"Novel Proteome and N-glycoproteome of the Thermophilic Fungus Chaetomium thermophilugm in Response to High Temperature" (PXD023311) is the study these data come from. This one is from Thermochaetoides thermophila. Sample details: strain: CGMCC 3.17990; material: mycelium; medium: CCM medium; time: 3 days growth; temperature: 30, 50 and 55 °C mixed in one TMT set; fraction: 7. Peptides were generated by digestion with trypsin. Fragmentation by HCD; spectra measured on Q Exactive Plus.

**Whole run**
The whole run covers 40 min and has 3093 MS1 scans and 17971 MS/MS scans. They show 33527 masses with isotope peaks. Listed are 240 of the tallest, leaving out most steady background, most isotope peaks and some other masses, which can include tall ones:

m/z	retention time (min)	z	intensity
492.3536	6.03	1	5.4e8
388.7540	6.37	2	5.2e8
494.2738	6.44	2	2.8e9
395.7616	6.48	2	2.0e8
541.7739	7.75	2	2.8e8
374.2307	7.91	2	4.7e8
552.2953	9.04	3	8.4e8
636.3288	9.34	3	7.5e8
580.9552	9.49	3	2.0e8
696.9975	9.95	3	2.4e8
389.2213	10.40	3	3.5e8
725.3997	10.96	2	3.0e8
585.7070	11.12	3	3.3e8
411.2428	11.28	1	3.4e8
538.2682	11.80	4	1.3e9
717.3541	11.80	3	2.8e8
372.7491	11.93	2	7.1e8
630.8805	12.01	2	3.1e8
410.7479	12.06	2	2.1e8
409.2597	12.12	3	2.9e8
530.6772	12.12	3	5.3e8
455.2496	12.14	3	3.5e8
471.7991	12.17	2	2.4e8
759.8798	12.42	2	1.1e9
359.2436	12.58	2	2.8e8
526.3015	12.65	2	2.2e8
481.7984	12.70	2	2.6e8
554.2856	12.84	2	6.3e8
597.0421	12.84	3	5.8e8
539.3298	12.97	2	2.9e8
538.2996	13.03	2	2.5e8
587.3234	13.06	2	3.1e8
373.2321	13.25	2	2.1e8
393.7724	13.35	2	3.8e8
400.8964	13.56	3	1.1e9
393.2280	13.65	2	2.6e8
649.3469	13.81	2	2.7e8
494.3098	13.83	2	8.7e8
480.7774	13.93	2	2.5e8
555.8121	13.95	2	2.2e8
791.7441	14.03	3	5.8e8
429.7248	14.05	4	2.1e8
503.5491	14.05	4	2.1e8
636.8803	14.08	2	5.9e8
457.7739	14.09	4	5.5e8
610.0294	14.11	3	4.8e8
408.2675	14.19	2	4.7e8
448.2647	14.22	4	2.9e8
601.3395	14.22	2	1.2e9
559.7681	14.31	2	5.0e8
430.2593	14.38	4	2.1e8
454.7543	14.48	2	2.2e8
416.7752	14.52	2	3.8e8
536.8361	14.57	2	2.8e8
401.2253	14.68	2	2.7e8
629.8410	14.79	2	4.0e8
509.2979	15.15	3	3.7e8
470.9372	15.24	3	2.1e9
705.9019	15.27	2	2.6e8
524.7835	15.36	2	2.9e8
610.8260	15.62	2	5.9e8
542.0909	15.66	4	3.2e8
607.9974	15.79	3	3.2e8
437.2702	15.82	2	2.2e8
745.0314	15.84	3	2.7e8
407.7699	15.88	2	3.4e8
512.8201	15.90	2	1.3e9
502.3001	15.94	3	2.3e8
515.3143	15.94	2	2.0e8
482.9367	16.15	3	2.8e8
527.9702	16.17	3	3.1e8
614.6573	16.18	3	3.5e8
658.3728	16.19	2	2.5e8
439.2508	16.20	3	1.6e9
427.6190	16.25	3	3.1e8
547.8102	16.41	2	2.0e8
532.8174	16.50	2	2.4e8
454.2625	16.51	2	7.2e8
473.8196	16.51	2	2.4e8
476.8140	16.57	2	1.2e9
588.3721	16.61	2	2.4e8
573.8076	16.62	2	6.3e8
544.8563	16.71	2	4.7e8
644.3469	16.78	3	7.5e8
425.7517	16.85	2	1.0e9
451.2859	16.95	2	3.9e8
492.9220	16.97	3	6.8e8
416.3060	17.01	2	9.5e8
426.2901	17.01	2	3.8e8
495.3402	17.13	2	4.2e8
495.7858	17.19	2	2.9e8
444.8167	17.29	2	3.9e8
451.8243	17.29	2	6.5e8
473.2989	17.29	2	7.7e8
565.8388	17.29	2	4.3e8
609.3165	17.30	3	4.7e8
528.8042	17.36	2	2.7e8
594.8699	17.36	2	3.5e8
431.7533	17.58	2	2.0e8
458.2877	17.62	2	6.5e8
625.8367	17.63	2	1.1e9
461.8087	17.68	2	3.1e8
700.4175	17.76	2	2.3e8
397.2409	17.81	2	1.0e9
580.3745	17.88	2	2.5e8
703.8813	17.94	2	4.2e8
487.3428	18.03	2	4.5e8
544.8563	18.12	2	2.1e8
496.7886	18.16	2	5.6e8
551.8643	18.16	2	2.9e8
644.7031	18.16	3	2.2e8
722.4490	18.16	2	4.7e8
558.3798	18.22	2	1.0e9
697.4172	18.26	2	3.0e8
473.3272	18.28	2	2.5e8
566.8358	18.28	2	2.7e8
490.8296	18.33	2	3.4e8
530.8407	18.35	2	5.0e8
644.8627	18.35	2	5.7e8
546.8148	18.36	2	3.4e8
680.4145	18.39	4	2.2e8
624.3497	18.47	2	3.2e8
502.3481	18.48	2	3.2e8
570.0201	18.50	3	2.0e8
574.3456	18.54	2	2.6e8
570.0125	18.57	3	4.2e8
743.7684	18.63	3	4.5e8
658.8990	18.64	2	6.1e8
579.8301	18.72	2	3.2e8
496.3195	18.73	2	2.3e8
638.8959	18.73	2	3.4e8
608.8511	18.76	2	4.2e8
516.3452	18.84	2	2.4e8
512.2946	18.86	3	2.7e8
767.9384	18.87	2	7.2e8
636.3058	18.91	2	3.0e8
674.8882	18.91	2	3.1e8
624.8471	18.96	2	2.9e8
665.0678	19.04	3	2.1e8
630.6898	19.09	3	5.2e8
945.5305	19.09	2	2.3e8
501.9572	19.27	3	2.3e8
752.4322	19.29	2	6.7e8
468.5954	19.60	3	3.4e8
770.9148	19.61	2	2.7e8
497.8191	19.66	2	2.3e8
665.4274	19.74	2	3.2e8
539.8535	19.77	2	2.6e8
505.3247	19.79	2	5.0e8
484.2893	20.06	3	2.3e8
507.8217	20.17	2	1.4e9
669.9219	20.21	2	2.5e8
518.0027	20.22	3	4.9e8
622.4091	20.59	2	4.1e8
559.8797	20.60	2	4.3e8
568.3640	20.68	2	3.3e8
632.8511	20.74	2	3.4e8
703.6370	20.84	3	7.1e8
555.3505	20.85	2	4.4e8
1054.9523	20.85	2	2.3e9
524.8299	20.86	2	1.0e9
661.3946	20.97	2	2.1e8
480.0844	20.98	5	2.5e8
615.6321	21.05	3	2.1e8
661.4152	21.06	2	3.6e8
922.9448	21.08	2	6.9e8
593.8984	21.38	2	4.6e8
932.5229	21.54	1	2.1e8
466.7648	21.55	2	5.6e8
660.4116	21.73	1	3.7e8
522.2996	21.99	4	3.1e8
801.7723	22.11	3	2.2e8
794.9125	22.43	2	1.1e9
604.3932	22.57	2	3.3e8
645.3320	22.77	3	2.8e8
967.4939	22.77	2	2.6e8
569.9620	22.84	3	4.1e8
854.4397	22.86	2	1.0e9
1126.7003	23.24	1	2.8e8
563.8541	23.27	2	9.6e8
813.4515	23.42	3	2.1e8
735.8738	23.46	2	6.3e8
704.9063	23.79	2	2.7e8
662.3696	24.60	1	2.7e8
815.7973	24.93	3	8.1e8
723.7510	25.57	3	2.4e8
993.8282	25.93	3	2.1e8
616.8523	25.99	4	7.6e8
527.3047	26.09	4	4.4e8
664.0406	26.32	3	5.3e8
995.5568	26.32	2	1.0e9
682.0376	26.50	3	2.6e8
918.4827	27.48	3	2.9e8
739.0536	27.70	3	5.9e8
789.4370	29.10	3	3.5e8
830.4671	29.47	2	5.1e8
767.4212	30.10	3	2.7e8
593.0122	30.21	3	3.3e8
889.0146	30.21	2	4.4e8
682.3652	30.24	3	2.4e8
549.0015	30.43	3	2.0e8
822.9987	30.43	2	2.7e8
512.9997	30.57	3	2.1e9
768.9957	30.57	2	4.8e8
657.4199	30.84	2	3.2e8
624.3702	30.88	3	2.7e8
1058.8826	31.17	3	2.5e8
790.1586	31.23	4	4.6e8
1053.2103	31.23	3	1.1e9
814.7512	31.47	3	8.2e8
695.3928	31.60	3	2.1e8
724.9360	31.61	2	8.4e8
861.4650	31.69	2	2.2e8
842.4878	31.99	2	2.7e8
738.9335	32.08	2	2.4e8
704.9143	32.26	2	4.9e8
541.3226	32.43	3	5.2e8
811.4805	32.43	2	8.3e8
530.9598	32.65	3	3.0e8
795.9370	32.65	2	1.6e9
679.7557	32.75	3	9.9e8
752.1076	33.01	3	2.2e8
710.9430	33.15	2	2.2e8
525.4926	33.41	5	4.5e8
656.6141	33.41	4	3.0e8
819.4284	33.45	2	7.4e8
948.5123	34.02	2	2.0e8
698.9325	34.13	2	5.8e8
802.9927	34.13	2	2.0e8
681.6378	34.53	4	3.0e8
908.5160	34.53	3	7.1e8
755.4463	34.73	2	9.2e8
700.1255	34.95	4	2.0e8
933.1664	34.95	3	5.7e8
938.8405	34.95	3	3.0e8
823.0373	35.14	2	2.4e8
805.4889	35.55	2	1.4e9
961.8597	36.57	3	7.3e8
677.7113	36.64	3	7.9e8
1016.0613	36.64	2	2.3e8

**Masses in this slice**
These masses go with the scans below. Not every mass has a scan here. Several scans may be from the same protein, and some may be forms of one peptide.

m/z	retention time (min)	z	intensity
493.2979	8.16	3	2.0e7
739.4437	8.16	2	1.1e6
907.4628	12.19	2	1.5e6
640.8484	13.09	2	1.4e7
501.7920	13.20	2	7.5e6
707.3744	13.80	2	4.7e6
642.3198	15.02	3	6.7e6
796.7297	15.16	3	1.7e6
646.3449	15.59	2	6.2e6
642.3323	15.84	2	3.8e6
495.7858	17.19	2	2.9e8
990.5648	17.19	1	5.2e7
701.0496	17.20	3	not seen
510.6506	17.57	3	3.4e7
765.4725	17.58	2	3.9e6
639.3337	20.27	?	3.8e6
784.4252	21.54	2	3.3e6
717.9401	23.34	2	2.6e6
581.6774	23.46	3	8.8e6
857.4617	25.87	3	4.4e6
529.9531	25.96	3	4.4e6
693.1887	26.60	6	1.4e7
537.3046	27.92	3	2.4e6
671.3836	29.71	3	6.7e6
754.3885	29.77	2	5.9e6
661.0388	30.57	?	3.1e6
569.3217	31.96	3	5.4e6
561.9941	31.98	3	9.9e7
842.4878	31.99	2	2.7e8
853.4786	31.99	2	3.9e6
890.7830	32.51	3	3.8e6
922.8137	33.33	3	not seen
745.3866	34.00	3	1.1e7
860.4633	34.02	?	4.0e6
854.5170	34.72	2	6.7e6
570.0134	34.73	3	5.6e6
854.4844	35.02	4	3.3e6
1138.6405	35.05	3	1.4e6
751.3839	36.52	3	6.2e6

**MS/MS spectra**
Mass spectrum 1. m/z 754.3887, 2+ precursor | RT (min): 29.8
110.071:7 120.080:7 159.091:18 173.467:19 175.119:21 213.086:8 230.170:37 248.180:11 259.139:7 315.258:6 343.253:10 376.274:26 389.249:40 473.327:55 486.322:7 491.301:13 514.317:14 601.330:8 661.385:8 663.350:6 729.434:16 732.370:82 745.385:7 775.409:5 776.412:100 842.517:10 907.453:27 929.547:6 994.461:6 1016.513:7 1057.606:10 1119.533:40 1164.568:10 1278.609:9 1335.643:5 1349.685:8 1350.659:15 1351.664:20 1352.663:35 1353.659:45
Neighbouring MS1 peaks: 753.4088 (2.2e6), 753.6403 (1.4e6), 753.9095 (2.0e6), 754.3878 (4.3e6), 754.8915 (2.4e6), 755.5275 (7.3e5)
Top candidate: (tmt)-GGGLFDMPDLTR
P(correct): 0.99
Interpreted peaks: 175.119 -> y1 | 389.249 -> y3 | 601.330 -> y5 | 732.370 -> y6 | 994.461 -> y8 | 1164.568 -> y10 | 514.317 -> b4 | 661.385 -> b5 | 776.412 -> b6 | 907.453 -> b7 | 1119.533 -> b9 | 259.139 -> y2-NH3 | 486.322 -> a4 | 745.385 -> prec-H2O^2+ | 213.086 -> int(PD) | 120.080 -> immonium F | 230.170 -> tag ion

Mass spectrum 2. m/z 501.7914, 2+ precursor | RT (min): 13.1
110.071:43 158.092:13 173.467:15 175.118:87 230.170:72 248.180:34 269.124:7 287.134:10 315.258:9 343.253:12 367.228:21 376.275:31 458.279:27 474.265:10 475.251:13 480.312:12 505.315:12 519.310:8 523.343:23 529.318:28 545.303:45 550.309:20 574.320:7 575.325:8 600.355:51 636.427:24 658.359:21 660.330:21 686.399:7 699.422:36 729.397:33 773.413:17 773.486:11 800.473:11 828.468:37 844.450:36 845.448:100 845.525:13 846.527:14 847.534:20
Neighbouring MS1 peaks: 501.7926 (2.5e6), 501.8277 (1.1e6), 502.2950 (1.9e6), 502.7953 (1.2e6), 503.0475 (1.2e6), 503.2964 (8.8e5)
Top candidate: (tmt)-IDAAVER
P(correct): 0.90
Interpreted peaks: 175.118 -> y1 | 474.265 -> y4 | 545.303 -> y5 | 660.330 -> y6 | 343.253 -> b1 | 458.279 -> b2 | 529.318 -> b3 | 600.355 -> b4 | 699.422 -> b5 | 828.468 -> b6 | 158.092 -> y1-NH3 | 287.134 -> y2-NH3 | 315.258 -> a1 | 800.473 -> a6 | 230.170 -> tag ion

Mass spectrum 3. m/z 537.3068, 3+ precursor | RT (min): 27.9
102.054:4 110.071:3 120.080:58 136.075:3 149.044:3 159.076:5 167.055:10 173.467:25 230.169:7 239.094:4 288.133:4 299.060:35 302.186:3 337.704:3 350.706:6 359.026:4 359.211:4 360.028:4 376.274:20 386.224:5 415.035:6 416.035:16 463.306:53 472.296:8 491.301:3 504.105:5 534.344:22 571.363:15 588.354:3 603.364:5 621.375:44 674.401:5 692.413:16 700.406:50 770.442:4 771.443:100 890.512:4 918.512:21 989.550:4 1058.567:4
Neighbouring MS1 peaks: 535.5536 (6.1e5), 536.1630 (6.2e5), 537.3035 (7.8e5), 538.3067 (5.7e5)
Top candidate: (tmt)-ELVEAFASASK(tmt)
P(correct): 0.90
Interpreted peaks: 376.274 -> y1 | 463.306 -> y2 | 534.344 -> y3 | 621.375 -> y4 | 692.413 -> y5 | 359.211 -> b1 | 472.296 -> b2 | 571.363 -> b3 | 700.406 -> b4 | 771.443 -> b5 | 918.512 -> b6 | 989.550 -> b7 | 603.364 -> y4-H2O | 302.186 -> y4-H2O^2+ | 674.401 -> y5-H2O | 337.704 -> y5-H2O^2+ | 1058.567 -> b8-H2O | 890.512 -> a6 | 159.076 -> int(AS) | 102.054 -> immonium E | 120.080 -> immonium F | 230.169 -> tag ion

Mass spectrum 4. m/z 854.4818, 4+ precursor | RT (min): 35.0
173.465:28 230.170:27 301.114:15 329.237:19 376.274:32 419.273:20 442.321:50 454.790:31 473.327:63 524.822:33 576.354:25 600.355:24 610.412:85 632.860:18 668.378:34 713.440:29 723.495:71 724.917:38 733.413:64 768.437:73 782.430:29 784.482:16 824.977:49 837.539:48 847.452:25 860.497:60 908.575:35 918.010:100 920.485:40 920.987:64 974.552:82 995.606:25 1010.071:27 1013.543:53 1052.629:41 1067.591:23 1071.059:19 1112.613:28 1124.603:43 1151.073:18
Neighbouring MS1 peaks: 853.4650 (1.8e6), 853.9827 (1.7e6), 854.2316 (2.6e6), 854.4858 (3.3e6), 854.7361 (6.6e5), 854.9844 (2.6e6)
Top candidate: (tmt)-VLPALNASGIDNALDALSLATDK(tmt)DAEK(tmt) via the M+2 peak
P(correct): 0.98
Interpreted peaks: 376.274 -> y1 | 576.354 -> y3 | 524.822 -> y5^2+ | 632.860 -> y7^2+ | 668.378 -> y8^2+ | 724.917 -> y9^2+ | 768.437 -> y10^2+ | 824.977 -> y11^2+ | 860.497 -> y12^2+ | 918.010 -> y13^2+ | 974.552 -> y14^2+ | 1010.071 -> y15^2+ | 1124.603 -> y17^2+ | 329.237 -> b1 | 442.321 -> b2 | 610.412 -> b4 | 723.495 -> b5 | 837.539 -> b6 | 908.575 -> b7 | 995.606 -> b8 | 1052.629 -> b9 | 301.114 -> int(DNA) | 230.170 -> tag ion

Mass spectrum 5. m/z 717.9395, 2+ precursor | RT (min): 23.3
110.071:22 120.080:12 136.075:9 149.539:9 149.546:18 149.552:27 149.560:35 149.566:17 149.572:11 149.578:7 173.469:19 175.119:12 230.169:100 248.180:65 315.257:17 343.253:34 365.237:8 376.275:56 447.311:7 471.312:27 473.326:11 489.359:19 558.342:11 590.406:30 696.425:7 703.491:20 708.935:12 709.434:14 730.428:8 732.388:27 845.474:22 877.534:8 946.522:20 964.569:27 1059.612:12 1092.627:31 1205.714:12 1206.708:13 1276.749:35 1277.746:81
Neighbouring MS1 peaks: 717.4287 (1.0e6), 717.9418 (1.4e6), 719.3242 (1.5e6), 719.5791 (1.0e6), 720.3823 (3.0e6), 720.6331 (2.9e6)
Top candidate: unidentified

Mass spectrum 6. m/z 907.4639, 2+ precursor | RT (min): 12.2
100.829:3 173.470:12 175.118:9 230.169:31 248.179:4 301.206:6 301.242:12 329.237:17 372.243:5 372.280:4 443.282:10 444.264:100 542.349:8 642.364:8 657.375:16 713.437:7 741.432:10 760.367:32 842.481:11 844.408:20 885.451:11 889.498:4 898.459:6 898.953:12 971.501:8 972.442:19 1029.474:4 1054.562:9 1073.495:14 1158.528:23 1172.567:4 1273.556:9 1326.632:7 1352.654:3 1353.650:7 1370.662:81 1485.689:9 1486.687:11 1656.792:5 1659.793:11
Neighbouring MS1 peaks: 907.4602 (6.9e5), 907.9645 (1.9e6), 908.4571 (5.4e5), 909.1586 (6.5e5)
Top candidate: (tmt)-VDPTVTPDNTNAGQR
P(correct): 0.99
Interpreted peaks: 175.118 -> y1 | 760.367 -> y7 | 972.442 -> y9 | 1073.495 -> y10 | 1172.567 -> y11 | 1370.662 -> y13 | 1485.689 -> y14 | 329.237 -> b1 | 444.264 -> b2 | 642.364 -> b4 | 741.432 -> b5 | 842.481 -> b6 | 1054.562 -> b8 | 1352.654 -> y13-H2O | 301.242 -> a1 | 713.437 -> a5 | 898.459 -> prec-H2O^2+ | 898.953 -> prec-NH3^2+ | 230.169 -> tag ion | 1486.687 -> y14 13C

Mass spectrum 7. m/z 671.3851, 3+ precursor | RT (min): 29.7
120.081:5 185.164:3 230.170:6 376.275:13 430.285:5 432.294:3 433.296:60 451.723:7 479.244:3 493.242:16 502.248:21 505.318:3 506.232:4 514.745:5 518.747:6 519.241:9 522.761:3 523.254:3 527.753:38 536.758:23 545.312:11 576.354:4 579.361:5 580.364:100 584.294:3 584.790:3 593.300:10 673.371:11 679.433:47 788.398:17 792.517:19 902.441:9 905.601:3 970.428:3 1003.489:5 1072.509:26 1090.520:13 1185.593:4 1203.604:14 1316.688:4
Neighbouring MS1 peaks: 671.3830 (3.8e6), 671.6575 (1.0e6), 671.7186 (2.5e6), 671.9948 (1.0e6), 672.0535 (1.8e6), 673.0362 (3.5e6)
Top candidate: no reliable match

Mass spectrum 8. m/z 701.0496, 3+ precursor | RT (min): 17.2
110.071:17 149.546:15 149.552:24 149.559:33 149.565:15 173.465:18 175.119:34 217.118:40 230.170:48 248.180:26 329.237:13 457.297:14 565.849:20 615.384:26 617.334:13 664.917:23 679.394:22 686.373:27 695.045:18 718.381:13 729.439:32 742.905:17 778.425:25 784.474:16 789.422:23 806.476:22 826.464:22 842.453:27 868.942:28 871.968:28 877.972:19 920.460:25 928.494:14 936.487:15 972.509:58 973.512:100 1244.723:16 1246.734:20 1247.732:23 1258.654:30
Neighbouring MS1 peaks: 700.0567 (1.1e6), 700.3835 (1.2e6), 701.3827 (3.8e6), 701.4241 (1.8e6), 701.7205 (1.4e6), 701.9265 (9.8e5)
Top candidate: (tmt)-EQVTRPLQMATAQATAR
P(correct): 0.99
Interpreted peaks: 175.119 -> y1 | 617.334 -> y6 | 718.381 -> y7 | 789.422 -> y8 | 920.460 -> y9 | 1258.654 -> y12 | 871.968 -> y16^2+ | 742.905 -> b11^2+ | 778.425 -> b12^2+ | 842.453 -> b13^2+ | 877.972 -> b14^2+ | 928.494 -> b15^2+ | 826.464 -> b5-NH3 | 695.045 -> prec-H2O^3+ | 230.170 -> tag ion

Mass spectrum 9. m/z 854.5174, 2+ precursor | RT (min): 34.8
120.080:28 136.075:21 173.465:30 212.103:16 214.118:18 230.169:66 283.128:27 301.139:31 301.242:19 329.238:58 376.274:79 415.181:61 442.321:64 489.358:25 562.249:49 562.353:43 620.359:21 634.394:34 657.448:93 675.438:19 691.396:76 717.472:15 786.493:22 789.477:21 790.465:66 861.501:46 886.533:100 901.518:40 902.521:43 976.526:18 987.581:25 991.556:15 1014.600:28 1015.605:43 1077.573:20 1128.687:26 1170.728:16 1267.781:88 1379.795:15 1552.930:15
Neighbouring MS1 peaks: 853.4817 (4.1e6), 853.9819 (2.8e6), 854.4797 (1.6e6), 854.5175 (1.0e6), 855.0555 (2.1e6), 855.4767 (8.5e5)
Top candidate: (tmt)-VLSYIADVEK(tmt)L
P(correct): 0.90
Interpreted peaks: 489.358 -> y2 | 717.472 -> y4 | 1379.795 -> y10 | 329.238 -> b1 | 442.321 -> b2 | 991.556 -> b7 | 301.242 -> a1 | 136.075 -> immonium Y | 230.169 -> tag ion

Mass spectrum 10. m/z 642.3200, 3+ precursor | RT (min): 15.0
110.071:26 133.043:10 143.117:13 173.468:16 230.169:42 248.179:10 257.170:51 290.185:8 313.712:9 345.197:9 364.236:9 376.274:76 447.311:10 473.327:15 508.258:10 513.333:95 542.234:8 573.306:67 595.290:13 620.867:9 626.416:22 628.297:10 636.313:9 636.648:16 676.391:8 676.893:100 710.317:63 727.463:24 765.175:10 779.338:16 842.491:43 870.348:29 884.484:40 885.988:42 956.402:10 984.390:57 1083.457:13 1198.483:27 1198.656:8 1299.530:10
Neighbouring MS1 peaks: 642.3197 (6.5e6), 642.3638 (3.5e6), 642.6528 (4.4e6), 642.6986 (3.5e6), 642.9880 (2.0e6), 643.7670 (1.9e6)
Top candidate: (tmt)-DYSDC(cam)NVDTLHK(tmt)
P(correct): 0.99
Interpreted peaks: 376.274 -> y1 | 513.333 -> y2 | 257.170 -> y2^2+ | 626.416 -> y3 | 313.712 -> y3^2+ | 727.463 -> y4 | 364.236 -> y4^2+ | 842.491 -> y5 | 345.197 -> b1 | 508.258 -> b2 | 595.290 -> b3 | 710.317 -> b4 | 870.348 -> b5 | 984.390 -> b6 | 1083.457 -> b7 | 1198.483 -> b8 | 1299.530 -> b9 | 636.313 -> prec-H2O^3+ | 636.648 -> prec-NH3^3+ | 110.071 -> immonium H | 133.043 -> immonium C(cam) | 230.169 -> tag ion

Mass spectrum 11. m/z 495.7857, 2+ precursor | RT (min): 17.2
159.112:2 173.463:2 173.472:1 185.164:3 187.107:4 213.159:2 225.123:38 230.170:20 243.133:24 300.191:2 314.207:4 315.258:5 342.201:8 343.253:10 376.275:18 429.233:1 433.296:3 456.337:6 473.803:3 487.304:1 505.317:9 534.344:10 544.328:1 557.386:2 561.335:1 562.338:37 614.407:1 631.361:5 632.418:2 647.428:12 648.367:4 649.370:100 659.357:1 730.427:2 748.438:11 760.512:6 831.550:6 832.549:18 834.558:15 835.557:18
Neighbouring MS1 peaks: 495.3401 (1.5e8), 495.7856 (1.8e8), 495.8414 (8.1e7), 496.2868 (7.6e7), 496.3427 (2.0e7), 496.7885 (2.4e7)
Top candidate: (ac)-SLVSGEK(tmt)
P(correct): 0.99
Interpreted peaks: 376.275 -> y1 | 505.317 -> y2 | 562.338 -> y3 | 649.370 -> y4 | 748.438 -> y5 | 243.133 -> b2 | 342.201 -> b3 | 429.233 -> b4 | 487.304 -> y2-H2O | 544.328 -> y3-H2O | 631.361 -> y4-H2O | 730.427 -> y5-H2O | 225.123 -> b2-H2O | 314.207 -> a3 | 159.112 -> int(VS-CO) | 185.164 -> int(LV-CO) | 187.107 -> int(VS) | 213.159 -> int(LV) | 300.191 -> int(LVS) | 230.170 -> tag ion

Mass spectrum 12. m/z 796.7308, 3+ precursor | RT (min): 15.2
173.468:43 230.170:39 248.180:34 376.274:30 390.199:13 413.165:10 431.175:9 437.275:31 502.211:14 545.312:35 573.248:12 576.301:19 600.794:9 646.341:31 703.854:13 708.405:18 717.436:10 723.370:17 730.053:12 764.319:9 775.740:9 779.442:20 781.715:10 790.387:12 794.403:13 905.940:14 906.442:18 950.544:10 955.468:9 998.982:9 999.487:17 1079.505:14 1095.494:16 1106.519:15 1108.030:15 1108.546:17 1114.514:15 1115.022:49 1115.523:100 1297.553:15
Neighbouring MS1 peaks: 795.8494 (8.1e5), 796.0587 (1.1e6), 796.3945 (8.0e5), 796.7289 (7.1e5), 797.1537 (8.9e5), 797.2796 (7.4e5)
Top candidate: (tmt)-C(cam)SVFAGEDSDTDRQNVK(tmt) via the M+2 peak
P(correct): 0.99
Interpreted peaks: 376.274 -> y1 | 717.436 -> y4 | 437.275 -> y5^2+ | 545.312 -> y7^2+ | 646.341 -> y9^2+ | 703.854 -> y10^2+ | 905.940 -> y14^2+ | 955.468 -> y15^2+ | 998.982 -> y16^2+ | 390.199 -> b1 | 576.301 -> b3 | 723.370 -> b4 | 794.403 -> b5 | 1095.494 -> b8 | 1297.553 -> b10 | 790.387 -> prec-NH3^3+ | 230.170 -> tag ion | 906.442 -> y14^2+ 13C | 999.487 -> y16^2+ 13C

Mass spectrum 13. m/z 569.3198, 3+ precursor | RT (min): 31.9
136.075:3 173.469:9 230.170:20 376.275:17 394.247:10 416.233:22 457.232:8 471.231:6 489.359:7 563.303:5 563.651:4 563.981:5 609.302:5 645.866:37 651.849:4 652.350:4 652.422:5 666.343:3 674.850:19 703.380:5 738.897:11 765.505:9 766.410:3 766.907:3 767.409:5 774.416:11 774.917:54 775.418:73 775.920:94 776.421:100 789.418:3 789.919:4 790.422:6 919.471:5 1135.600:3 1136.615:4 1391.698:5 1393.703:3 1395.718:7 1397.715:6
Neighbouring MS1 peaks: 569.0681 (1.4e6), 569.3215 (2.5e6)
Top candidate: (tmt)-ADFVQELYLK(tmt) with a sodium ion in place of a proton (+21.982 Da); the site is not settled
P(correct): 0.90
Interpreted peaks: 376.275 -> y1 | 489.359 -> y2 | 652.422 -> y3 | 765.505 -> y4 | 645.866 -> y8^2+ | 703.380 -> y9^2+ | 416.233 -> b2 | 563.303 -> b3 | 790.422 -> b5 | 563.651 -> prec-NH3^3+ | 136.075 -> immonium Y | 230.170 -> tag ion | 563.981 -> prec-NH3^3+ 13C

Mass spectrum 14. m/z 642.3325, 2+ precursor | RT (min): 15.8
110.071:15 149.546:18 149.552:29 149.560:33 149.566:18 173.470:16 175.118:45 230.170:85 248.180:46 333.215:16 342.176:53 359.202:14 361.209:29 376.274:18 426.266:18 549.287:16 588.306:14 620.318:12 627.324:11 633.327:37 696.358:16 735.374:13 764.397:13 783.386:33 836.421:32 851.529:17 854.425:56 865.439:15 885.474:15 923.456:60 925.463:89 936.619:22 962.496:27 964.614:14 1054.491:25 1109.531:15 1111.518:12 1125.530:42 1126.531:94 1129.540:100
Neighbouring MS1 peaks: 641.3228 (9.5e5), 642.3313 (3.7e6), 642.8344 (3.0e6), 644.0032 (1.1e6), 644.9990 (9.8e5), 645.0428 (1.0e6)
Top candidate: (tmt)-MSTFSAAPSR
P(correct): 0.99
Interpreted peaks: 175.118 -> y1 | 359.202 -> y3 | 588.306 -> y6 | 735.374 -> y7 | 836.421 -> y8 | 923.456 -> y9 | 361.209 -> b1 | 549.287 -> b3 | 696.358 -> b4 | 783.386 -> b5 | 854.425 -> b6 | 925.463 -> b7 | 1109.531 -> b9 | 342.176 -> y3-NH3 | 333.215 -> a1 | 633.327 -> prec-H2O^2+ | 230.170 -> tag ion

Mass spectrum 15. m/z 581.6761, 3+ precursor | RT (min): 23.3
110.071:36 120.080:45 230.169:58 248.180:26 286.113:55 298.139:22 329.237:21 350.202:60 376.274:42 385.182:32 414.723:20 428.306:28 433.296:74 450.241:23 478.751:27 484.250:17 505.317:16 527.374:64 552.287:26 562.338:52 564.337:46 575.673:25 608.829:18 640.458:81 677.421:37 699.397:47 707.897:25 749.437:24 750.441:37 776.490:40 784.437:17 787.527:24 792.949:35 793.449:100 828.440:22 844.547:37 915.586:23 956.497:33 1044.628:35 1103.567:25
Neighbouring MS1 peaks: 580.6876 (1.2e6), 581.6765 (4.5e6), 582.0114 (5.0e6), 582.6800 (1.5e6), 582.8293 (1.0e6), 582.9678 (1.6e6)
Top candidate: (tmt)-VVVLFGAEH(cam)EK(tmt)
P(correct): 0.45
Other contenders: (tmt)-VVVLFGAEHE(cam)K(tmt) (0.25)
The site of the modification is ambiguous.
Interpreted peaks, assuming the first: 376.274 -> y1 | 505.317 -> y2 | 699.397 -> y3 | 350.202 -> y3^2+ | 828.440 -> y4 | 414.723 -> y4^2+ | 450.241 -> y5^2+ | 956.497 -> y6 | 478.751 -> y6^2+ | 1103.567 -> y7 | 552.287 -> y7^2+ | 608.829 -> y8^2+ | 707.897 -> y10^2+ | 329.237 -> b1 | 428.306 -> b2 | 527.374 -> b3 | 640.458 -> b4 | 787.527 -> b5 | 844.547 -> b6 | 915.586 -> b7 | 1044.628 -> b8 | 575.673 -> prec-H2O^3+ | 110.071 -> immonium H | 120.080 -> immonium F | 230.169 -> tag ion

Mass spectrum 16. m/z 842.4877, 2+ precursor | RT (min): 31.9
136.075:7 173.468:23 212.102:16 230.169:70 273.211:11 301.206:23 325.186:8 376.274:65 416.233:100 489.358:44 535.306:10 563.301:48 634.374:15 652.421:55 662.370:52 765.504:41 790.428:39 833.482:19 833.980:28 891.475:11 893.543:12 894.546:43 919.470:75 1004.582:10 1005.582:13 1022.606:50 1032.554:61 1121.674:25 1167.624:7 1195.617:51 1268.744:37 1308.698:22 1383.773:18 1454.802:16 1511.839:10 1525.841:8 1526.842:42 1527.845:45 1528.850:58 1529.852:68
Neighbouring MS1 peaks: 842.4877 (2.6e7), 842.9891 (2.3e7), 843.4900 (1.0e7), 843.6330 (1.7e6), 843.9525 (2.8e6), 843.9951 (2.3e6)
Compared with scan 13, this peptide measures about 21.98 Da lighter. Recurring here: scan 13's b2, b3, b5, y1, y2, y3 and y4.
Top candidate: (tmt)-ADFVQELYLK(tmt)
P(correct): 0.99
Interpreted peaks: 376.274 -> y1 | 489.358 -> y2 | 652.421 -> y3 | 765.504 -> y4 | 894.546 -> y5 | 1022.606 -> y6 | 1121.674 -> y7 | 1268.744 -> y8 | 1383.773 -> y9 | 301.206 -> b1 | 416.233 -> b2 | 563.301 -> b3 | 662.370 -> b4 | 790.428 -> b5 | 919.470 -> b6 | 1032.554 -> b7 | 1195.617 -> b8 | 1308.698 -> b9 | 1005.582 -> y6-NH3 | 273.211 -> a1 | 535.306 -> a3 | 634.374 -> a4 | 891.475 -> a6 | 1167.624 -> a8 | 833.482 -> prec-H2O^2+ | 833.980 -> prec-NH3^2+ | 136.075 -> immonium Y | 230.169 -> tag ion

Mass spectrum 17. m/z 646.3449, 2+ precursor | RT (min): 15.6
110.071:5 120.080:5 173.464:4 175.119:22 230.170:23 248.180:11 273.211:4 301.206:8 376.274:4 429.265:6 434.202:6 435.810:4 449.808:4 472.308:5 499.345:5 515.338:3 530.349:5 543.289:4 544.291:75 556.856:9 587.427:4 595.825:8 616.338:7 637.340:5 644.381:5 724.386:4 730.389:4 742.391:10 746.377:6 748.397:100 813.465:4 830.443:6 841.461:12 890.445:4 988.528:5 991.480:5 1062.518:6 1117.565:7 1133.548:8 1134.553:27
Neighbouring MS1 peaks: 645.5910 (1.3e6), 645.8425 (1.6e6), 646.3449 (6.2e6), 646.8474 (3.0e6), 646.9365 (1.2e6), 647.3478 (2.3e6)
Top candidate: (tmt)-AQDPTVFER
P(correct): 0.99
Interpreted peaks: 175.119 -> y1 | 748.397 -> y6 | 991.480 -> y8 | 301.206 -> b1 | 429.265 -> b2 | 544.291 -> b3 | 742.391 -> b5 | 841.461 -> b6 | 988.528 -> b7 | 1117.565 -> b8 | 434.202 -> y3-NH3 | 730.389 -> y6-H2O | 724.386 -> b5-H2O | 273.211 -> a1 | 813.465 -> a6 | 637.340 -> prec-H2O^2+ | 120.080 -> immonium F | 230.170 -> tag ion

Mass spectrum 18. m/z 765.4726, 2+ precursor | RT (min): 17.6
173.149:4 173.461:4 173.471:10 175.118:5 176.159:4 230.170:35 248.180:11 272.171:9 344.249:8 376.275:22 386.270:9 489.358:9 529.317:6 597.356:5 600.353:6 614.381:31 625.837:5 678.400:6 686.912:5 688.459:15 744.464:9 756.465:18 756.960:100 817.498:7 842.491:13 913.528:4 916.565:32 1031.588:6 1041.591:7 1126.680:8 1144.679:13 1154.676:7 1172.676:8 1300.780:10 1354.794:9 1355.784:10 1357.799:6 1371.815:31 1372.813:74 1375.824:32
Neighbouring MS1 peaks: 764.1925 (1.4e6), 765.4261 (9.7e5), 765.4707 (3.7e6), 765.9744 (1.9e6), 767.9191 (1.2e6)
Top candidate: (tmt)-RLDVEAQLK(tmt)
P(correct): 0.99
Interpreted peaks: 376.275 -> y1 | 489.358 -> y2 | 688.459 -> y4 | 817.498 -> y5 | 916.565 -> y6 | 1031.588 -> y7 | 1144.679 -> y8 | 386.270 -> b1 | 614.381 -> b3 | 842.491 -> b5 | 913.528 -> b6 | 1041.591 -> b7 | 1154.676 -> b8 | 597.356 -> b3-NH3 | 1126.680 -> a8 | 756.465 -> prec-H2O^2+ | 756.960 -> prec-NH3^2+ | 230.170 -> tag ion

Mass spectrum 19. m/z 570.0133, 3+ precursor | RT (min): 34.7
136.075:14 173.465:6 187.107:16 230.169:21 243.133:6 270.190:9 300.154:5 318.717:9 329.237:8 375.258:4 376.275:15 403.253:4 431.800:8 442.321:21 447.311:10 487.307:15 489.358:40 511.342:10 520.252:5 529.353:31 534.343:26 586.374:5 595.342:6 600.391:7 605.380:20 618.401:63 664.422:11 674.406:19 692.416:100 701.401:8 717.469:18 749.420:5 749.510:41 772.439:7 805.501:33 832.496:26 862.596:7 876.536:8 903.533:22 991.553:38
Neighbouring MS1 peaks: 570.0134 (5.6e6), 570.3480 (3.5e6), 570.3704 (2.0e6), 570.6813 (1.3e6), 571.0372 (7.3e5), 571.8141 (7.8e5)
Same neutral mass as scan 9, in a different charge state and at about the same time. Shared peaks include scan 9's b1, b2, y2 and y4.
Top candidate: (tmt)-VLSYIADVEK(tmt)L
P(correct): 0.99
Interpreted peaks: 489.358 -> y2 | 618.401 -> y3 | 717.469 -> y4 | 832.496 -> y5 | 903.533 -> y6 | 329.237 -> b1 | 442.321 -> b2 | 529.353 -> b3 | 692.416 -> b4 | 805.501 -> b5 | 876.536 -> b6 | 600.391 -> y3-H2O | 511.342 -> b3-H2O | 674.406 -> b4-H2O | 664.422 -> a4 | 300.154 -> int(IAD) | 487.307 -> int(EK(tmt)) | 586.374 -> int(VEK(tmt)) | 701.401 -> int(DVEK(tmt)) | 136.075 -> immonium Y | 230.169 -> tag ion
Probably co-isolated: (tmt)-VLPPLLELASAK(tmt), charge 3, m/z 570.37; its peaks: 376.275 -> y1 | 447.311 -> y2 | 534.343 -> y3 | 605.380 -> y4 | 749.510 -> b5 | 862.596 -> b6

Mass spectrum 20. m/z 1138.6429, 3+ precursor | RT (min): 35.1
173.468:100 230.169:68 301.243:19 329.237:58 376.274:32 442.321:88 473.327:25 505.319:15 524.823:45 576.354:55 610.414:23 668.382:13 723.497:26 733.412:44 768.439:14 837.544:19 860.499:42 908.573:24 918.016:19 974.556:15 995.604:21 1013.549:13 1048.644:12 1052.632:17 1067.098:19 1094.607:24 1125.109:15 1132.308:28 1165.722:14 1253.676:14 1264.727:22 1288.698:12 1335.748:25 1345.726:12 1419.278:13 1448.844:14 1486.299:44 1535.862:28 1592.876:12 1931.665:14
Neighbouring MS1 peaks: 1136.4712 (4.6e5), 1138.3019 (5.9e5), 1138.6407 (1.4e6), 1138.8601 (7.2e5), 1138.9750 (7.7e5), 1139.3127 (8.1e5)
Top candidate: (tmt)-VLPALNASGIDNALDALSLATDK(tmt)DAEK(tmt) via the M+1 peak
P(correct): 0.99
Interpreted peaks: 376.274 -> y1 | 505.319 -> y2 | 576.354 -> y3 | 1048.644 -> y5 | 524.823 -> y5^2+ | 1264.727 -> y7 | 1335.748 -> y8 | 668.382 -> y8^2+ | 1448.844 -> y9 | 1535.862 -> y10 | 768.439 -> y10^2+ | 860.499 -> y12^2+ | 918.016 -> y13^2+ | 974.556 -> y14^2+ | 1067.098 -> y16^2+ | 1288.698 -> y21^2+ | 1345.726 -> y22^2+ | 1486.299 -> y25^2+ | 329.237 -> b1 | 442.321 -> b2 | 610.414 -> b4 | 723.497 -> b5 | 837.544 -> b6 | 908.573 -> b7 | 995.604 -> b8 | 1052.632 -> b9 | 1165.722 -> b10 | 1419.278 -> b24^2+ | 301.243 -> a1 | 1132.308 -> prec-H2O^3+ | 230.169 -> tag ion

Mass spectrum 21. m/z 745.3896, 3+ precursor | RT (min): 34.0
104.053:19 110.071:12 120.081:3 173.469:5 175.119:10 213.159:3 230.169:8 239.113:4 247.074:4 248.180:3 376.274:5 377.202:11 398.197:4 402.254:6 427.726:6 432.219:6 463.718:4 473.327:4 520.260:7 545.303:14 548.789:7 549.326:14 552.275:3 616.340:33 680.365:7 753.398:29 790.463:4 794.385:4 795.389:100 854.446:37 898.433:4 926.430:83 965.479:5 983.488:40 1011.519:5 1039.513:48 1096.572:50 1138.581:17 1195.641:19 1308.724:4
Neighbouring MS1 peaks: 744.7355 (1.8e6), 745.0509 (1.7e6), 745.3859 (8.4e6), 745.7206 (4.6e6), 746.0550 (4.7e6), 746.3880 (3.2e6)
Top candidate: (tmt)-TAFMDMLVLETHAIQER
P(correct): 0.99
Interpreted peaks: 175.119 -> y1 | 432.219 -> y3 | 545.303 -> y4 | 616.340 -> y5 | 753.398 -> y6 | 377.202 -> y6^2+ | 854.446 -> y7 | 427.726 -> y7^2+ | 983.488 -> y8 | 1096.572 -> y9 | 548.789 -> y9^2+ | 1195.641 -> y10 | 1308.724 -> y11 | 402.254 -> b2 | 549.326 -> b3 | 680.365 -> b4 | 795.389 -> b5 | 926.430 -> b6 | 1039.513 -> b7 | 1138.581 -> b8 | 965.479 -> y8-H2O | 898.433 -> a6 | 1011.519 -> a7 | 213.159 -> int(LV) | 239.113 -> int(TH) | 247.074 -> int(MD) | 104.053 -> immonium M | 110.071 -> immonium H | 120.081 -> immonium F | 230.169 -> tag ion

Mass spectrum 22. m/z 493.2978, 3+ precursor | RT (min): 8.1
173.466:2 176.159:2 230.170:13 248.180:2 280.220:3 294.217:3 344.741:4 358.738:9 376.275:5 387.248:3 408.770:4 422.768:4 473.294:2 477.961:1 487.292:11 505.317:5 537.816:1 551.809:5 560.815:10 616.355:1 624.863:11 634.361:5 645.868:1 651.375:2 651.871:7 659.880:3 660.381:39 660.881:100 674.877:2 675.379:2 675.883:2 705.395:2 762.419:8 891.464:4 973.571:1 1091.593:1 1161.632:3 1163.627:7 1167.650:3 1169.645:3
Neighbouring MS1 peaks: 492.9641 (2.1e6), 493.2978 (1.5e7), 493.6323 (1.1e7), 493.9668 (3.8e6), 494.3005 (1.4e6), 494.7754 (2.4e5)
Top candidate: (tmt)-K(tmt)EGAEEK(tmt)
P(correct): 0.99
Interpreted peaks: 376.275 -> y1 | 505.317 -> y2 | 634.361 -> y3 | 705.395 -> y4 | 762.419 -> y5 | 891.464 -> y6 | 294.217 -> b1^2+ | 358.738 -> b2^2+ | 387.248 -> b3^2+ | 422.768 -> b4^2+ | 973.571 -> b5 | 487.292 -> b5^2+ | 551.809 -> b6^2+ | 616.355 -> y3-H2O | 230.170 -> tag ion

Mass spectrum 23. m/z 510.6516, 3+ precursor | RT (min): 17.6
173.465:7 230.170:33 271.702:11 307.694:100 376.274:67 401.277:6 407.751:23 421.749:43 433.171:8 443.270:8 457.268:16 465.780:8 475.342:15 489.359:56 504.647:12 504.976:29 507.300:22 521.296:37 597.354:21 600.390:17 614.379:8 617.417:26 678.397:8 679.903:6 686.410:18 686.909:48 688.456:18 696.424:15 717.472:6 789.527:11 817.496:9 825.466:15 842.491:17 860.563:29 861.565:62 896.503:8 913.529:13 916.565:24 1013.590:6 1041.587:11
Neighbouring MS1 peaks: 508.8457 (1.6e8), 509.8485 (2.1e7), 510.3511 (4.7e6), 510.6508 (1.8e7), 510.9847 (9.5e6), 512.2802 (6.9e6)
Same neutral mass as scan 18, in a different charge state and at about the same time. Recurring here: that scan's b5, b6, b7, y1, y2, y4, y5 and y6.
Top candidate: (tmt)-RLDVEAQLK(tmt)
P(correct): 0.99
Interpreted peaks: 376.274 -> y1 | 489.359 -> y2 | 617.417 -> y3 | 688.456 -> y4 | 817.496 -> y5 | 916.565 -> y6 | 614.379 -> b3 | 307.694 -> b3^2+ | 842.491 -> b5 | 421.749 -> b5^2+ | 913.529 -> b6 | 457.268 -> b6^2+ | 1041.587 -> b7 | 521.296 -> b7^2+ | 600.390 -> y3-NH3 | 1013.590 -> y7-H2O | 597.354 -> b3-NH3 | 696.424 -> b4-NH3 | 825.466 -> b5-NH3 | 896.503 -> b6-NH3 | 504.647 -> prec-H2O^3+ | 504.976 -> prec-NH3^3+ | 230.170 -> tag ion

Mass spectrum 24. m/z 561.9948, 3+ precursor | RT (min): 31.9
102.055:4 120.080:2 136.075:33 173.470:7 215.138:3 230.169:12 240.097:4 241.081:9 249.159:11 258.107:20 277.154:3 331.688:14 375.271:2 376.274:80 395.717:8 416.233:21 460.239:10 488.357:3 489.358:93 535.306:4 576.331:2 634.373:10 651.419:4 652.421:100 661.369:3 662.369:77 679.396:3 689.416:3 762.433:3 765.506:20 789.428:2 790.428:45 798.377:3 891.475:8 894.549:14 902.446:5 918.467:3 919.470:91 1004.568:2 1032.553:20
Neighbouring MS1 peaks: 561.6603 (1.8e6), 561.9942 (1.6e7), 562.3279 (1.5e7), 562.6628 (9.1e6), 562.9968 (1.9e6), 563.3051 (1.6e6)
The same neutral mass as scan 16, in a different charge state and at about the same time. Shared peaks include scan 16's b5, b6, b7, y1, y2, y3, y4 and y5.
Top candidate: (tmt)-ADFVQELYLK(tmt)
P(correct): 0.99
Interpreted peaks: 376.274 -> y1 | 489.358 -> y2 | 652.421 -> y3 | 765.506 -> y4 | 894.549 -> y5 | 416.233 -> b2 | 662.369 -> b4 | 790.428 -> b5 | 919.470 -> b6 | 1032.553 -> b7 | 902.446 -> b6-NH3 | 535.306 -> a3 | 634.373 -> a4 | 762.433 -> a5 | 891.475 -> a6 | 240.097 -> int(QE-H2O) | 249.159 -> int(LY-CO) | 258.107 -> int(QE) | 277.154 -> int(LY) | 102.055 -> immonium E | 120.080 -> immonium F | 136.075 -> immonium Y | 230.169 -> tag ion

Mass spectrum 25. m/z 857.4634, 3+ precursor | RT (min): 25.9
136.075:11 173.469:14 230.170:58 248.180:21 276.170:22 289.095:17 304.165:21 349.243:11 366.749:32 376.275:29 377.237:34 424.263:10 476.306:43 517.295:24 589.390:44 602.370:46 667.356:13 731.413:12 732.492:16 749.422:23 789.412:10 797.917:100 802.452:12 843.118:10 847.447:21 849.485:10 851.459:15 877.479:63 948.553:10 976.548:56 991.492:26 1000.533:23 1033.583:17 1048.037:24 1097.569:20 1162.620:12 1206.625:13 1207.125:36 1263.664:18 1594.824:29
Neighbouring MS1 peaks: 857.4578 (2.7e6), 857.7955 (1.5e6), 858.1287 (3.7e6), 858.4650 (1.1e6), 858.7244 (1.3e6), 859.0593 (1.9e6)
Top candidate: (tmt)-FVIC(cam)QVPAYTEGEDSLRK(tmt)
P(correct): 0.99
Interpreted peaks: 376.275 -> y1 | 732.492 -> y4 | 366.749 -> y4^2+ | 424.263 -> y5^2+ | 1033.583 -> y7 | 517.295 -> y7^2+ | 1162.620 -> y8 | 1263.664 -> y9 | 797.917 -> y12^2+ | 847.447 -> y13^2+ | 991.492 -> y15^2+ | 1048.037 -> y16^2+ | 1097.569 -> y17^2+ | 377.237 -> b1 | 476.306 -> b2 | 589.390 -> b3 | 749.422 -> b4 | 877.479 -> b5 | 976.548 -> b6 | 1594.824 -> b12 | 731.413 -> b4-H2O | 349.243 -> a1 | 849.485 -> a5 | 948.553 -> a6 | 851.459 -> prec-H2O^3+ | 289.095 -> int(C(cam)Q) | 136.075 -> immonium Y | 230.170 -> tag ion

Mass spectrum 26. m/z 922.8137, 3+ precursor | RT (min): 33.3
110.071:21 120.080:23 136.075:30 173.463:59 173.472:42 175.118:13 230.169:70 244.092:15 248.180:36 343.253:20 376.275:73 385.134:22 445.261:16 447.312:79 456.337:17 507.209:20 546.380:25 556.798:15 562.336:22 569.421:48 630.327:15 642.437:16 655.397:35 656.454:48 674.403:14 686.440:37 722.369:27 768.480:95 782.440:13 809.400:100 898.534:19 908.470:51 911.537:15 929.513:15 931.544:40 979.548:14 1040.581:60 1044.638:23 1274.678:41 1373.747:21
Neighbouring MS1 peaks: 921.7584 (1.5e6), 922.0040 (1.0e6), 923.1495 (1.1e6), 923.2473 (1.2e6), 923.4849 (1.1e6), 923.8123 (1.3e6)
Top candidate: (tmt)-SQPLIYLDDVQDELVSC(cam)DAK(tmt)
P(correct): 0.99
Interpreted peaks: 376.275 -> y1 | 447.312 -> y2 | 562.336 -> y3 | 722.369 -> y4 | 809.400 -> y5 | 908.470 -> y6 | 445.261 -> b2 | 655.397 -> b4 | 768.480 -> b5 | 931.544 -> b6 | 1274.678 -> b9 | 1373.747 -> b10 | 244.092 -> int(QD) | 507.209 -> int(YLDD) | 136.075 -> immonium Y | 230.169 -> tag ion

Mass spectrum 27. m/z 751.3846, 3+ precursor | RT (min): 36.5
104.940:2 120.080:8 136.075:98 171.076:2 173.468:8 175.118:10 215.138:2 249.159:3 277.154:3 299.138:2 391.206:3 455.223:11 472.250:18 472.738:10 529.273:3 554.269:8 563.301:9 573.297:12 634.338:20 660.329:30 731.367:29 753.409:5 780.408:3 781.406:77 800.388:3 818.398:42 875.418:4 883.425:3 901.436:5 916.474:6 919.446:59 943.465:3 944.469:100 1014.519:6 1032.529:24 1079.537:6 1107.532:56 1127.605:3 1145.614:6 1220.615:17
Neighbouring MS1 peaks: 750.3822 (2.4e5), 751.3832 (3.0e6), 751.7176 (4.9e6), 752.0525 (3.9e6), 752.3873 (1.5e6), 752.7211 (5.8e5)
Top candidate: (tmt)-AFDAFYYLLTSASTPAER
P(correct): 0.99
Interpreted peaks: 175.118 -> y1 | 472.250 -> y4 | 573.297 -> y5 | 660.329 -> y6 | 731.367 -> y7 | 818.398 -> y8 | 919.446 -> y9 | 1032.529 -> y10 | 1145.614 -> y11 | 563.301 -> b3 | 634.338 -> b4 | 781.406 -> b5 | 944.469 -> b6 | 1107.532 -> b7 | 1220.615 -> b8 | 455.223 -> y4-NH3 | 800.388 -> y8-H2O | 901.436 -> y9-H2O | 1014.519 -> y10-H2O | 1127.605 -> y11-H2O | 753.409 -> a5 | 916.474 -> a6 | 1079.537 -> a7 | 215.138 -> int(LT) | 249.159 -> int(YL-CO) | 277.154 -> int(YL) | 120.080 -> immonium F | 136.075 -> immonium Y

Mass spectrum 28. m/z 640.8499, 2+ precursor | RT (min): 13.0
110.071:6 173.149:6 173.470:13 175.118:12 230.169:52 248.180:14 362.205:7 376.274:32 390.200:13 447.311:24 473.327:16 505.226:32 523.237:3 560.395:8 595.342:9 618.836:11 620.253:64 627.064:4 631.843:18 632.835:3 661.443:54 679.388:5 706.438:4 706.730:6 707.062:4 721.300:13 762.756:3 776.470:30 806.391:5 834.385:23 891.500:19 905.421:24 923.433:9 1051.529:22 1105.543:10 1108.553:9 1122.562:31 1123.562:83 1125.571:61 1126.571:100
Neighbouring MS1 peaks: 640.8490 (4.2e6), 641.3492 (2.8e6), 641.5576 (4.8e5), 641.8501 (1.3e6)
Top candidate: (tmt)-C(cam)DDTLAK(tmt)
P(correct): 0.99
Interpreted peaks: 376.274 -> y1 | 447.311 -> y2 | 560.395 -> y3 | 661.443 -> y4 | 776.470 -> y5 | 891.500 -> y6 | 390.200 -> b1 | 505.226 -> b2 | 620.253 -> b3 | 721.300 -> b4 | 834.385 -> b5 | 905.421 -> b6 | 362.205 -> a1 | 806.391 -> a5 | 631.843 -> prec-H2O^2+ | 230.169 -> tag ion

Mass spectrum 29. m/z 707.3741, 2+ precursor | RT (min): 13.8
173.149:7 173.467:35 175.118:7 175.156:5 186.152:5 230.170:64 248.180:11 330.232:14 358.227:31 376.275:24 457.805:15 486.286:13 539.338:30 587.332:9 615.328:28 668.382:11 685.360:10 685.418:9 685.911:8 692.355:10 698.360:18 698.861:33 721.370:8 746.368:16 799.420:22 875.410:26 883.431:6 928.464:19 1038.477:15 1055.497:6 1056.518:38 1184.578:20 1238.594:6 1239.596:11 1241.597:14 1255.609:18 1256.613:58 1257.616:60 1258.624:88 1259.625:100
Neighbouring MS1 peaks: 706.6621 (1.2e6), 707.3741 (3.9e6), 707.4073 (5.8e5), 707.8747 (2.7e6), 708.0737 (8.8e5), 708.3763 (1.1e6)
Top candidate: (tmt)-QQEMEYK(tmt)
P(correct): 0.99
Interpreted peaks: 376.275 -> y1 | 539.338 -> y2 | 668.382 -> y3 | 799.420 -> y4 | 928.464 -> y5 | 1056.518 -> y6 | 358.227 -> b1 | 486.286 -> b2 | 615.328 -> b3 | 746.368 -> b4 | 875.410 -> b5 | 1038.477 -> b6 | 330.232 -> a1 | 587.332 -> a3 | 698.861 -> prec-NH3^2+ | 230.170 -> tag ion

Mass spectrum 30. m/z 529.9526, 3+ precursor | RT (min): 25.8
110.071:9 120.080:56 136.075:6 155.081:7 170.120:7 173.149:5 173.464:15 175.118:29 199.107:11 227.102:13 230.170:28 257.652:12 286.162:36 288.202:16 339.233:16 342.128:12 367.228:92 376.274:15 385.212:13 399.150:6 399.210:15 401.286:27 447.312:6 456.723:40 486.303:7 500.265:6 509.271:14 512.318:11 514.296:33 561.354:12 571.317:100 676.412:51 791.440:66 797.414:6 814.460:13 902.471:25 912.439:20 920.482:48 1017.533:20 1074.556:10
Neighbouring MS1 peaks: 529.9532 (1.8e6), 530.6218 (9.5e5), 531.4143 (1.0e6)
Top candidate: (tmt)-HFGPEDFQILR
P(correct): 0.99
Interpreted peaks: 175.118 -> y1 | 288.202 -> y2 | 401.286 -> y3 | 676.412 -> y5 | 791.440 -> y6 | 920.482 -> y7 | 1017.533 -> y8 | 509.271 -> y8^2+ | 1074.556 -> y9 | 367.228 -> b1 | 514.296 -> b2 | 257.652 -> b2^2+ | 571.317 -> b3 | 286.162 -> b3^2+ | 797.414 -> b5 | 399.210 -> b5^2+ | 912.439 -> b6 | 456.723 -> b6^2+ | 512.318 -> y4-NH3 | 902.471 -> y7-H2O | 500.265 -> y8-H2O^2+ | 339.233 -> a1 | 486.303 -> a2 | 155.081 -> int(GP) | 199.107 -> int(PE-CO) | 227.102 -> int(PE) | 342.128 -> int(PED) | 399.150 -> int(GPED) | 110.071 -> immonium H | 120.080 -> immonium F | 230.170 -> tag ion

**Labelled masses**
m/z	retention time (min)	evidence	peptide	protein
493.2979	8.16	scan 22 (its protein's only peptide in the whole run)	(tmt)-K(tmt)EGAEEK(tmt)	Putative very-long-chain protein (G0SA02) (rests on one peptide)
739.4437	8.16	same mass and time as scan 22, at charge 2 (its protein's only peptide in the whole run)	(tmt)-K(tmt)EGAEEK(tmt)	Putative very-long-chain protein (G0SA02) (rests on one peptide)
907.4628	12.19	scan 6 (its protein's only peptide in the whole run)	(tmt)-VDPTVTPDNTNAGQR	Yeast cell wall synthesis Kre9/Knh1-like N-terminal domain-containing protein (G0SF62) (rests on one peptide)
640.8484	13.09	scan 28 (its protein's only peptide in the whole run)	(tmt)-C(cam)DDTLAK(tmt)	Putative COP9 signalosome protein (G0SD66) (rests on one peptide)
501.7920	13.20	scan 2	(tmt)-IDAAVER	Uncharacterized protein (G0S8R0)
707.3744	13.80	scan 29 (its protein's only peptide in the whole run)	(tmt)-QQEMEYK(tmt)	Large ribosomal subunit protein uL15/eL18 domain-containing protein (G0SFU6) (rests on one peptide)
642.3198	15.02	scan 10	(tmt)-DYSDC(cam)NVDTLHK(tmt)	chitin synthase (G0S3N8)
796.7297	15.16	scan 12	(tmt)-C(cam)SVFAGEDSDTDRQNVK(tmt) via the M+2 peak	Uncharacterized protein (G0S8R0)
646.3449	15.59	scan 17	(tmt)-AQDPTVFER	Uncharacterized protein (G0S8R0)
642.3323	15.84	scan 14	(tmt)-MSTFSAAPSR	chitin synthase (G0S3N8)
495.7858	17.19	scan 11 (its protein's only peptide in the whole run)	(ac)-SLVSGEK(tmt)	Putative ribosomal protein (G0S6J7) (rests on one peptide)
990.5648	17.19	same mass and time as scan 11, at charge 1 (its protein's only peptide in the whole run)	(ac)-SLVSGEK(tmt)	Putative ribosomal protein (G0S6J7) (rests on one peptide)
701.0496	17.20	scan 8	(tmt)-EQVTRPLQMATAQATAR	116 kDa u5 small nuclear ribonucleoprotein component-like protein (G0SBV2)
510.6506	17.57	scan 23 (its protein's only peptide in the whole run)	(tmt)-RLDVEAQLK(tmt)	Acetyltransferase-like protein (G0SB91) (rests on one peptide)
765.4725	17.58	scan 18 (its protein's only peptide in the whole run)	(tmt)-RLDVEAQLK(tmt)	Acetyltransferase-like protein (G0SB91) (rests on one peptide)
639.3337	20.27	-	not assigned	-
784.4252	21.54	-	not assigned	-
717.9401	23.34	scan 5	not assigned	-
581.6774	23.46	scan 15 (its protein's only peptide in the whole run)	(tmt)-VVVLFGAEH(cam)EK(tmt) (only a guess)	Putative nitroreductase family protein (G0SGZ0), if the peptide is right (rests on one peptide)
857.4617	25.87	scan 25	(tmt)-FVIC(cam)QVPAYTEGEDSLRK(tmt)	chitin synthase (G0S3N8)
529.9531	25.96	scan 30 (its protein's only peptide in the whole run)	(tmt)-HFGPEDFQILR	non-specific serine/threonine protein kinase (G0SBT9) (rests on one peptide)
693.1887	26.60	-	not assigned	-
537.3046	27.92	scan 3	(tmt)-ELVEAFASASK(tmt)	NUP84
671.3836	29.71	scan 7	not assigned	-
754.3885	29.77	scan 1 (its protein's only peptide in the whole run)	(tmt)-GGGLFDMPDLTR	Uncharacterized protein (G0SHQ9) (rests on one peptide)
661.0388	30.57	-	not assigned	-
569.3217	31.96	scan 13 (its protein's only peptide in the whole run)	(tmt)-ADFVQELYLK(tmt) with a sodium ion in place of a proton (+21.982 Da) (unlocalised)	Putative carbohydrate binding protein (G0SBU0) (rests on one peptide)
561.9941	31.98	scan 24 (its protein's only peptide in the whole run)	(tmt)-ADFVQELYLK(tmt)	Putative carbohydrate binding protein (G0SBU0) (rests on one peptide)
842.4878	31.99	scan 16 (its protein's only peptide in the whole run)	(tmt)-ADFVQELYLK(tmt)	Putative carbohydrate binding protein (G0SBU0) (rests on one peptide)
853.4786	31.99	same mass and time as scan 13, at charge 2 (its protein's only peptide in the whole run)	(tmt)-ADFVQELYLK(tmt) plus a sodium ion in place of a proton (+21.982 Da), site not determined	Putative carbohydrate binding protein (G0SBU0) (rests on one peptide)
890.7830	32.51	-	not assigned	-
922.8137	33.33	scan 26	(tmt)-SQPLIYLDDVQDELVSC(cam)DAK(tmt)	NUP84
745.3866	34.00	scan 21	(tmt)-TAFMDMLVLETHAIQER	116 kDa u5 small nuclear ribonucleoprotein component-like protein (G0SBV2)
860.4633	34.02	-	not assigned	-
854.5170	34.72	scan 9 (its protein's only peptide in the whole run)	(tmt)-VLSYIADVEK(tmt)L	Hydrolase-like protein (G0S4D4) (rests on one peptide)
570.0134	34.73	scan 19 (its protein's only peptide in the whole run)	(tmt)-VLSYIADVEK(tmt)L	Hydrolase-like protein (G0S4D4) (rests on one peptide)
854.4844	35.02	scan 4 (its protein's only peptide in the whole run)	(tmt)-VLPALNASGIDNALDALSLATDK(tmt)DAEK(tmt) via the M+2 peak	DUF1014-domain-containing protein (G0S5J0) (rests on one peptide)
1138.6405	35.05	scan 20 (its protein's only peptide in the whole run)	(tmt)-VLPALNASGIDNALDALSLATDK(tmt)DAEK(tmt) via the M+1 peak	DUF1014-domain-containing protein (G0S5J0) (rests on one peptide)
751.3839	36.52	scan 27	(tmt)-AFDAFYYLLTSASTPAER	chitin synthase (G0S3N8)

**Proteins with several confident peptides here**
- Scans 2, 12 and 17: 3 peptides of Uncharacterized protein (CTHT_0040020, G0S8R0, Chaetomium thermophilum). These scans cover residues 117-133, 288-294 and 345-353 of its 390 residues.
- Scans 3 and 26: 2 peptides of Nucleoporin NUP84 (NUP84, G0SER9, Chaetomium thermophilum). These scans cover residues 618-637 and 905-915 of its 948 residues.
- Scans 8 and 21: 2 peptides of 116 kDa u5 small nuclear ribonucleoprotein component-like protein (CTHT_0054900, G0SBV2, Chaetomium thermophilum). These scans cover residues 178-194 and 931-947 of its 986 residues.
- Scans 10, 14, 25 and 27: 4 peptides of chitin synthase (CTHT_0030060, G0S3N8, Chaetomium thermophilum). These scans cover residues 193-210, 1070-1087, 1337-1348 and 1702-1711 of its 1789 residues.